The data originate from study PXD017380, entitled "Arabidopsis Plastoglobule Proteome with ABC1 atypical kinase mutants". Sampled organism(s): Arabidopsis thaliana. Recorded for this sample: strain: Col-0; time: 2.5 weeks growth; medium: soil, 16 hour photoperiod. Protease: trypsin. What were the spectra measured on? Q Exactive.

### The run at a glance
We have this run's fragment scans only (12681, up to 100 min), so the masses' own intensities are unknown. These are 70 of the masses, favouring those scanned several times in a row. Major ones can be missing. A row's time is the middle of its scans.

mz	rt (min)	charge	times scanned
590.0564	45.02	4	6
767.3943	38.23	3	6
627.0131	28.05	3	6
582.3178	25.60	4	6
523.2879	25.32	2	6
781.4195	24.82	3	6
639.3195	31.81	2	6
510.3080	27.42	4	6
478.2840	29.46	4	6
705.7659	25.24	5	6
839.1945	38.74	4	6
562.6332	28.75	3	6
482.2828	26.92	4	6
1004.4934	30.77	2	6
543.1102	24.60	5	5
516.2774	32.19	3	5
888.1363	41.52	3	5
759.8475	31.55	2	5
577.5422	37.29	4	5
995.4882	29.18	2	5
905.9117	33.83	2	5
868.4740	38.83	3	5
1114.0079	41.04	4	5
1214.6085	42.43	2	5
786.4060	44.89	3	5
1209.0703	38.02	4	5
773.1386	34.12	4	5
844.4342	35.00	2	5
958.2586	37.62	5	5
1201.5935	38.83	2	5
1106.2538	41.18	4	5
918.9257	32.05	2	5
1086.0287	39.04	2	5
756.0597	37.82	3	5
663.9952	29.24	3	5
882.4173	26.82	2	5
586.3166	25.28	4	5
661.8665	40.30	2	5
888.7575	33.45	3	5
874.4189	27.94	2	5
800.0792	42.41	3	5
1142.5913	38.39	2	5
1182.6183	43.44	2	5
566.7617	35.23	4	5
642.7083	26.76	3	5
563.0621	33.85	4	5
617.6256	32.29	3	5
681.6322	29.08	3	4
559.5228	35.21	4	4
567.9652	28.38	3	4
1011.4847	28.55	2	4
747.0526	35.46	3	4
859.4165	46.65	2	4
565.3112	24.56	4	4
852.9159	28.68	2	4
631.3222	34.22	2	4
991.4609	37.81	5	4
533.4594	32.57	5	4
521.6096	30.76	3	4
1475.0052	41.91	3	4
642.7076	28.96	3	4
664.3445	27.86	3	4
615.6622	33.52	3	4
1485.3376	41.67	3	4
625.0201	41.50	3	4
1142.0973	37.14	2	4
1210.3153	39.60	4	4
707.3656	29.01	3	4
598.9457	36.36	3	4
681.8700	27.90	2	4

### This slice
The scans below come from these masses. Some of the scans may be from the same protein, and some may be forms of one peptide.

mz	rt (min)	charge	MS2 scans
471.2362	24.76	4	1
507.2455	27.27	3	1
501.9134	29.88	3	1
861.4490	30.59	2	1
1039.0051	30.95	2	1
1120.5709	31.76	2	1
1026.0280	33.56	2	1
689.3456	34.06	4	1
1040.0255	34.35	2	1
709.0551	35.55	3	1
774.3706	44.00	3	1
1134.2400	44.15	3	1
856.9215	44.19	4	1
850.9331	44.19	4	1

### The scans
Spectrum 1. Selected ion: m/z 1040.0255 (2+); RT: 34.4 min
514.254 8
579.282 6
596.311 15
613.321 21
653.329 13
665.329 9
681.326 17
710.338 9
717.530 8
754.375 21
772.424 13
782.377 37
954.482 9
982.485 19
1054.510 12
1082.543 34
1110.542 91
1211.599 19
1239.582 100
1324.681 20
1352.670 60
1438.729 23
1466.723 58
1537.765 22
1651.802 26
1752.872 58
Candidate: VNLTNANLEGATVTGNTS[Formyl]FK
How sure: 0.45
Next best: VNLTNANLEGATVTGNT[Formyl]SFK 0.20; VNLTNANLEGATVT[Formyl]GNTSFK 0.15; VNLTNANLEGAT[Formyl]VTGNTSFK 0.05
Same sequence; the site is what is uncertain.
Interpreted peaks (first sequence): 596.311 (b6-17); 613.321 (b6); 681.326 (y6); 710.338 (b7-17); 782.377 (y7); 982.485 (y9); 1110.542 (y11); 1239.582 (y12); 1352.670 (y13); 1438.729 (b15-17); 1466.723 (y14); 1537.765 (y15); 1651.802 (y16); 1752.872 (y17)

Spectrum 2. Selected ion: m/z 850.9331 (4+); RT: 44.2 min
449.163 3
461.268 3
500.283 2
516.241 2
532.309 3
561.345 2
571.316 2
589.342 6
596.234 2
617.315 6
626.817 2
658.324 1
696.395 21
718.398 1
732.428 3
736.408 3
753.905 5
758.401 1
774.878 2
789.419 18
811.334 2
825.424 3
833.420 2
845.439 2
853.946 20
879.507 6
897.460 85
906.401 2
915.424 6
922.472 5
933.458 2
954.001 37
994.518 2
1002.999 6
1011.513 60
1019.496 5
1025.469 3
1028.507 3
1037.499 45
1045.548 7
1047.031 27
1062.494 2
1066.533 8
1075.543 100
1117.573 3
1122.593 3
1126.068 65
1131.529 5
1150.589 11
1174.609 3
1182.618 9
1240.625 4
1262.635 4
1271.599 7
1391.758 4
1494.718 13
Candidate: LLGASFFDADLTGADLSEADLRGADFSLANVTK
How sure: 0.99
Next best: none
Interpreted peaks: 461.268 (y4); 532.309 (y5); 561.345 (a6); 571.316 (b6-18); 589.342 (b6); 696.395 (y13^2); 718.398 (b7-18); 732.428 (y7); 736.408 (b7); 753.905 (y14^2); 789.419 (y15^2); 833.420 (b8-18); 845.439 (y16-17^2); 853.946 (y16^2); 879.507 (y8); 897.460 (y17^2); 922.472 (b9); 954.001 (y18^2); 994.518 (y9); 1002.999 (y19-17^2); 1011.513 (y19^2); 1019.496 (b10-18); 1037.499 (b10); 1047.031 (y20^2); 1066.533 (y21-18^2); 1075.543 (y21^2); 1117.573 (y22-17^2); 1122.593 (y11); 1126.068 (y22^2); 1150.589 (b11); 1182.618 (y23^2); 1391.758 (y13); 1494.718 (b15)

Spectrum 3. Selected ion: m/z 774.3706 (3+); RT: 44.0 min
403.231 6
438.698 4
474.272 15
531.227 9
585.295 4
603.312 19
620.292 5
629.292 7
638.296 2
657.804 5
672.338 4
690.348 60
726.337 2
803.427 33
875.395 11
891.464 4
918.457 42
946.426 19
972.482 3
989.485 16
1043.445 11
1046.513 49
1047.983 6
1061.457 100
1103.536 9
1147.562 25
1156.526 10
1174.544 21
Candidate: LLGASFFDADLTGADLSEADLR + an aluminium ion in place of three protons (+23.958 Da) (site open)
How sure: 0.90
Next best: none
Interpreted peaks: 403.231 (y3); 474.272 (y4); 585.295 (y5-18); 603.312 (y5); 672.338 (y6-18); 690.348 (y6); 803.427 (y7); 875.395 (b8); 918.457 (y8); 946.426 (b9); 972.482 (y9-17); 989.485 (y9); 1043.445 (b10-18); 1046.513 (y10); 1047.983 (y20^2); 1061.457 (b10); 1147.562 (y11); 1156.526 (b11-18); 1174.544 (b11)

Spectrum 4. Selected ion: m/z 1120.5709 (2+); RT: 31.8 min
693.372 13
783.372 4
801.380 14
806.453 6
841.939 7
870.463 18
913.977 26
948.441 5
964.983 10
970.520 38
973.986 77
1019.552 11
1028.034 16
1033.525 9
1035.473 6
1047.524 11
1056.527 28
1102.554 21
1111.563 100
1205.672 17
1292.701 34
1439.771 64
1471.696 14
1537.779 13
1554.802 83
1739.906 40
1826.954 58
Candidate: GQDLSGKDFSGQTLIRQDFK
How sure: 0.99
Next best: none
Interpreted peaks: 693.372 (y5); 783.372 (b8-18); 801.380 (b8); 806.453 (y6); 841.939 (y14^2); 870.463 (y15^2); 913.977 (y16^2); 948.441 (b9); 964.983 (b18-18^2); 970.520 (y17^2); 973.986 (b18^2); 1028.034 (y18^2); 1035.473 (b10); 1047.524 (b19^2); 1111.563 (precursor-18^2); 1205.672 (y10); 1292.701 (y11); 1439.771 (y12); 1537.779 (y13-17); 1554.802 (y13); 1739.906 (y15); 1826.954 (y16)

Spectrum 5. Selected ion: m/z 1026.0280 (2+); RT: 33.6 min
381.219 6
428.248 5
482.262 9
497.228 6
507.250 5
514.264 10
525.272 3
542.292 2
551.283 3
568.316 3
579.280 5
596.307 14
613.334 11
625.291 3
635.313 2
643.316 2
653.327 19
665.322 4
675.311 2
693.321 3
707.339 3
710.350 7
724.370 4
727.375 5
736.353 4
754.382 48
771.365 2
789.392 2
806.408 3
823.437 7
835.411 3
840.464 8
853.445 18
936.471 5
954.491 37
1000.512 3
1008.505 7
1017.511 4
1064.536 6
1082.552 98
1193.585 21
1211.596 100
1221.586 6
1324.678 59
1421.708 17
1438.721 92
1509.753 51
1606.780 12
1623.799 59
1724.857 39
Candidate: VNLTNANLEGATVTGNTSFK
How sure: 0.99
Next best: none
Interpreted peaks: 381.219 (y3); 428.248 (b4); 482.262 (y4); 525.272 (b5-17); 542.292 (b5); 579.280 (y5-17); 596.307 (y5); 613.334 (b6); 635.313 (y6-18); 653.327 (y6); 710.350 (b7-17); 727.375 (b7); 754.382 (y7); 823.437 (b8-17); 840.464 (b8); 853.445 (y8); 936.471 (y9-18); 954.491 (y9); 1008.505 (b10-18); 1017.511 (precursor-17^2); 1064.536 (y11-18); 1082.552 (y11); 1193.585 (y12-18); 1211.596 (y12); 1324.678 (y13); 1421.708 (y14-17); 1438.721 (y14); 1509.753 (y15); 1606.780 (y16-17); 1623.799 (y16); 1724.857 (y17)

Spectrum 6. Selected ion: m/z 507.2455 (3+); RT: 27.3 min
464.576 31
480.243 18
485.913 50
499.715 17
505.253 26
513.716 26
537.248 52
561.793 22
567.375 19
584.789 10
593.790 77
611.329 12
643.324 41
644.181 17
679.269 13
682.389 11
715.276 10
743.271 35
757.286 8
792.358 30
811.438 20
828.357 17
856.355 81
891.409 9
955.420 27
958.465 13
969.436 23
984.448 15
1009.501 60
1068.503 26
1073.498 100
Candidate: SM[Oxidation]VIDM[Oxidation]EDHVLKA
How sure: 0.99
Next best: none
Interpreted peaks: 505.253 (y9-64^2); 537.248 (y9^2); 561.793 (y10-64^2); 584.789 (y10-18^2); 593.790 (y10^2); 611.329 (y11-64^2); 643.324 (y11^2); 682.389 (y6); 811.438 (y7); 958.465 (y8); 1073.498 (y9)

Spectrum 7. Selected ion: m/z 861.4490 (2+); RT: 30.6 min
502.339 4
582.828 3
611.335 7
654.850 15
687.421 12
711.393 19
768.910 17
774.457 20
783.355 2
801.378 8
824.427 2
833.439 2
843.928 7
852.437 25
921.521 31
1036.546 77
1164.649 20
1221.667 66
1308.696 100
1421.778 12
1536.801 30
Compared with scan 4, this peptide measures about 518.24 Da lighter. The peaks in common include that scan's b8. Shifted by that mass, divided by the ion's charge: that scan's y10 to 687.421 (y6 here), y11 to 774.457 (y7 here), y12 to 921.521 (y8 here), y13 to 1036.546 (y9 here), y14^2 to 582.828 (y10^2 here).
Candidate: GQDLSGKDFSGQTLIR
How sure: 0.99
Next best: none
Interpreted peaks: 502.339 (y4); 582.828 (y10^2); 611.335 (y11^2); 654.850 (y12^2); 687.421 (y6); 711.393 (y13^2); 768.910 (y14^2); 774.457 (y7); 783.355 (b8-18); 801.378 (b8); 824.427 (y15-17^2); 852.437 (precursor-18^2); 921.521 (y8); 1036.546 (y9); 1164.649 (y10); 1221.667 (y11); 1308.696 (y12); 1421.778 (y13); 1536.801 (y14)

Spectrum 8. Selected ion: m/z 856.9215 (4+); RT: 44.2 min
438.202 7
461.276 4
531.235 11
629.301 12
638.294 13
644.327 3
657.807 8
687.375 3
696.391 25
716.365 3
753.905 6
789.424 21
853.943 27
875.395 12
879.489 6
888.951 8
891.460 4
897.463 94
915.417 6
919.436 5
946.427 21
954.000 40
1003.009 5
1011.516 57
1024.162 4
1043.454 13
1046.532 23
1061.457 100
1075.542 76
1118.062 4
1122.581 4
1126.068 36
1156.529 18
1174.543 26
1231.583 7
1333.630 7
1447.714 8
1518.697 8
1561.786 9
Relative to scan 2, the neutral mass is about 23.95 Da heavier. The peaks in common include that scan's y14^2, y15^2, y16^2, y17^2, y18^2, y19^2, y21^2 and y22^2. Moved by the same mass: that scan's b9 to 946.427, b10 to 1061.457, b11 to 1174.543, b15 to 1518.697.
Candidate: LLGASFFDADLTGADLSEADLRGADFSLANVTK and an aluminium ion in place of three protons (+23.958 Da), position not fixed by the fragments
How sure: 0.90
Next best: none
Interpreted peaks: 461.276 (y4); 687.375 (y13-18^2); 696.391 (y13^2); 753.905 (y14^2); 789.424 (y15^2); 853.943 (y16^2); 875.395 (b8); 879.489 (y8); 888.951 (y17-17^2); 897.463 (y17^2); 946.427 (b9); 954.000 (y18^2); 1003.009 (y19-17^2); 1011.516 (y19^2); 1024.162 (y29^3); 1043.454 (b10-18); 1061.457 (b10); 1075.542 (y21^2); 1122.581 (y11); 1126.068 (y22^2); 1156.529 (b11-18); 1174.543 (b11); 1518.697 (b15)

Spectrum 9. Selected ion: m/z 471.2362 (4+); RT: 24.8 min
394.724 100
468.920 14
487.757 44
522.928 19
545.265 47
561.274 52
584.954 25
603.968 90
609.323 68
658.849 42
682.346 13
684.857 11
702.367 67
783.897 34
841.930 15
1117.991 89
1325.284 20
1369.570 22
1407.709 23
Candidate: AGADYSVKDADGRTAIDR as its M+1 isotope
How sure: 0.99
Next best: none
Interpreted peaks: 394.724 (y7^2); 487.757 (y9^2); 522.928 (y14^3); 545.265 (y10^2); 561.274 (y15^3); 584.954 (y16^3); 603.968 (y17^3); 609.323 (y11^2); 658.849 (y12^2); 702.367 (y13^2); 783.897 (y14^2)

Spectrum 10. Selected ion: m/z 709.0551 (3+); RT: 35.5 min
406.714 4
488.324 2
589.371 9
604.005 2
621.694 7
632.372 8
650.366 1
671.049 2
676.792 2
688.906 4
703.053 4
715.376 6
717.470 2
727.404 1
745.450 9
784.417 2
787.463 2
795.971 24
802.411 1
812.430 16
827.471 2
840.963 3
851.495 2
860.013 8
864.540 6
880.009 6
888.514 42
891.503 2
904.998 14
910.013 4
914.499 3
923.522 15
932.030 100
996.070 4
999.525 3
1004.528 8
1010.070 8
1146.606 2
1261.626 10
Candidate: DFSGQTLIRQDFKTSILR
How sure: 0.99
Next best: none
Interpreted peaks: 488.324 (y4); 589.371 (y5); 621.694 (y16^3); 632.372 (y10^2); 688.906 (y11^2); 703.053 (precursor-18^3); 717.470 (y6); 745.450 (y12^2); 787.463 (y13-17^2); 795.971 (y13^2); 851.495 (y14-17^2); 860.013 (y14^2); 864.540 (y7); 880.009 (y15-17^2); 888.514 (y15^2); 923.522 (y16-17^2); 932.030 (y16^2); 1146.606 (b10); 1261.626 (b11)

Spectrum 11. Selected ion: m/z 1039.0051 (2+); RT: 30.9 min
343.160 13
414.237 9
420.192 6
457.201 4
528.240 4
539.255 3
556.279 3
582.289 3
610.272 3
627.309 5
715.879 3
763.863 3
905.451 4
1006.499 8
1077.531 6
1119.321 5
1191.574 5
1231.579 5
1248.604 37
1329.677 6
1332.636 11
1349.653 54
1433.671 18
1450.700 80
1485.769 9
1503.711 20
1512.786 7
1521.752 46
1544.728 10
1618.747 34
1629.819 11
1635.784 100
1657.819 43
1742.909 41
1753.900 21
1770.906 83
Candidate: VADGVNATTGNATRDTLLC[Propionamide]N
How sure: 0.75
Next best: none
Interpreted peaks: 343.160 (b4); 420.192 (y3); 539.255 (b6-17); 556.279 (b6); 627.309 (b7); 763.863 (b16-18^2); 905.451 (y7); 1006.499 (y8); 1077.531 (y9); 1191.574 (y10); 1231.579 (y11-17); 1248.604 (y11); 1332.636 (y12-17); 1349.653 (y12); 1433.671 (y13-17); 1450.700 (y13); 1503.711 (y14-18); 1521.752 (y14); 1544.728 (b16); 1618.747 (y15-17); 1629.819 (a17); 1635.784 (y15); 1657.819 (b17); 1742.909 (a18); 1753.900 (b18-17); 1770.906 (b18)

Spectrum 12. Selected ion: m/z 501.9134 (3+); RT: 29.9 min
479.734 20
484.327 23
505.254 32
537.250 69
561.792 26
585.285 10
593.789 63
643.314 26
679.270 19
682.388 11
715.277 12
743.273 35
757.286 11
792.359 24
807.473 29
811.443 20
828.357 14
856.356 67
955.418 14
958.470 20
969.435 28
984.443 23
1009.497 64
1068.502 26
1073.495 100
Against scan 6, this peptide measures about 16.00 Da lighter. Shared peaks include scan 6's y6, y7, y8, y9, y9^2, y10^2 and y11^2.
Candidate: SMVIDM[Oxidation]EDHVLKA
How sure: 0.99
Next best: none
Interpreted peaks: 479.734 (y8^2); 505.254 (y9-64^2); 537.250 (y9^2); 561.792 (y10-64^2); 585.285 (y10-17^2); 593.789 (y10^2); 643.314 (y11^2); 682.388 (y6); 811.443 (y7); 958.470 (y8); 1009.497 (y9-64); 1073.495 (y9)

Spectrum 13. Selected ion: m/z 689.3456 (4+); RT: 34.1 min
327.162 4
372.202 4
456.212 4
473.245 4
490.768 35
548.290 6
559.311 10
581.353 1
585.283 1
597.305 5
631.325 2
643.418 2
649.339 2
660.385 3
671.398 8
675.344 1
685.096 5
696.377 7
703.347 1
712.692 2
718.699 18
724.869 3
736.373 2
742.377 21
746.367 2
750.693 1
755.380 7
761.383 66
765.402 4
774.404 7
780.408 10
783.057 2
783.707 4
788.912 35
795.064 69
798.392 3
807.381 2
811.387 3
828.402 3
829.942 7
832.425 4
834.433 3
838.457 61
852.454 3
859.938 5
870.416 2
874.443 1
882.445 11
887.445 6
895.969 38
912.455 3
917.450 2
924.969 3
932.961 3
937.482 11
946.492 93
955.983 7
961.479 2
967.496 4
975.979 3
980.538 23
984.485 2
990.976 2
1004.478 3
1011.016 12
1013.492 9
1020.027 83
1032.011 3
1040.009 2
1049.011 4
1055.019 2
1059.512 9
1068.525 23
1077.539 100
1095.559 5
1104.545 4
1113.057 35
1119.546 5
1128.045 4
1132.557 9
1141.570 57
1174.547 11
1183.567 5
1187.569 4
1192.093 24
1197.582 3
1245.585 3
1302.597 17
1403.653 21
Candidate: GSNITGADFTDVPLRDDQRVYLC[Propionamide]K
How sure: 0.60
Next best: none
Interpreted peaks: 456.212 (b5-17); 473.245 (b5); 490.768 (y7^2); 548.290 (y8^2); 559.311 (y13^3); 597.305 (y4); 631.325 (y15^3); 675.344 (y10-17^2); 685.096 (precursor-17^4); 696.377 (y5); 718.699 (y17^3); 742.377 (y18^3); 761.383 (y19^3); 780.408 (y12-17^2); 788.912 (y12^2); 795.064 (y20^3); 829.942 (y13-17^2); 838.457 (y13^2); 887.445 (y14-17^2); 895.969 (y14^2); 937.482 (y15-18^2); 946.492 (y15^2); 980.538 (y7); 1011.016 (y16-18^2); 1020.027 (y16^2); 1068.525 (y17-18^2); 1077.539 (y17^2); 1095.559 (y8); 1104.545 (y18-17^2); 1113.057 (y18^2); 1132.557 (y19-18^2); 1141.570 (y19^2); 1183.567 (y20-17^2); 1192.093 (y20^2)

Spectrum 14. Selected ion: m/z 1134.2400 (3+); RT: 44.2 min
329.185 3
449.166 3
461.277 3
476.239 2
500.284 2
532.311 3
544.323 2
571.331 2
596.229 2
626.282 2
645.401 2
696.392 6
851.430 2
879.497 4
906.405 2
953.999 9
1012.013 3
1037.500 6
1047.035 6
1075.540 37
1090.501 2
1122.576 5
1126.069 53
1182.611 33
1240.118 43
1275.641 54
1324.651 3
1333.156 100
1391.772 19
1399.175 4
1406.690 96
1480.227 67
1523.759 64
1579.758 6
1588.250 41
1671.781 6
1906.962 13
Same neutral mass as scan 2, in a different charge state and at about the same time. The peaks in common include that scan's y11, y13, y13^2, y18^2, y20^2, y21^2, y22^2 and y23^2.
Candidate: LLGASFFDADLTGADLSEADLRGADFSLANVTK
How sure: 0.99
Next best: none
Interpreted peaks: 329.185 (internal LGAS); 449.166 (internal FDAD); 461.277 (y4); 532.311 (y5); 571.331 (b6-18); 645.401 (y6); 696.392 (y13^2); 851.430 (b8); 879.497 (y8); 953.999 (y18^2); 1037.500 (b10); 1047.035 (y20^2); 1075.540 (y21^2); 1122.576 (y11); 1126.069 (y22^2); 1182.611 (y23^2); 1240.118 (y24^2); 1275.641 (y25^2); 1324.651 (y26-17^2); 1333.156 (y26^2); 1391.772 (y13); 1406.690 (y27^2); 1480.227 (y28^2); 1523.759 (y29^2)

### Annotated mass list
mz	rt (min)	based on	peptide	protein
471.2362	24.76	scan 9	AGADYSVKDADGRTAIDR as its M+1 isotope	LTD
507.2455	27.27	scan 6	SM[Oxidation]VIDM[Oxidation]EDHVLKA	Bet v I/Major latex protein domain-containing protein (A0A654FB49)
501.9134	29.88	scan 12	SMVIDM[Oxidation]EDHVLKA	Bet v I/Major latex protein domain-containing protein (A0A654FB49)
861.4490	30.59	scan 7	GQDLSGKDFSGQTLIR	At2g44920
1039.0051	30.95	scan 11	VADGVNATTGNATRDTLLC[Propionamide]N (uncertain)	At2g44920, if the peptide is right
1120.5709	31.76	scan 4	GQDLSGKDFSGQTLIRQDFK	At2g44920
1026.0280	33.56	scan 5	VNLTNANLEGATVTGNTSFK	At2g44920
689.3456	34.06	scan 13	GSNITGADFTDVPLRDDQRVYLC[Propionamide]K (uncertain)	At2g44920, if the peptide is right
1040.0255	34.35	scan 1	VNLTNANLEGATVTGNTS[Formyl]FK (site uncertain)	At2g44920
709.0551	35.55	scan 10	DFSGQTLIRQDFKTSILR	At2g44920
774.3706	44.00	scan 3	LLGASFFDADLTGADLSEADLR plus an aluminium ion in place of three protons (+23.958 Da), site not determined	At2g44920
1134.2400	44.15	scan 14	LLGASFFDADLTGADLSEADLRGADFSLANVTK	At2g44920
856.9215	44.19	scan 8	LLGASFFDADLTGADLSEADLRGADFSLANVTK and an aluminium ion in place of three protons (+23.958 Da), position not fixed by the fragments	At2g44920
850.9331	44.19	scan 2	LLGASFFDADLTGADLSEADLRGADFSLANVTK	At2g44920

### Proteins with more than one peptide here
- Scans 1, 2, 3, 4, 5, 7, 8, 10 and 14: 6 peptides of Thylakoid lumenal 15 kDa protein 1, chloroplastic (At2g44920, O22160). These scans cover residues 95-119 and 128-180 of its 224 residues. Scans 11 and 13 may belong here too.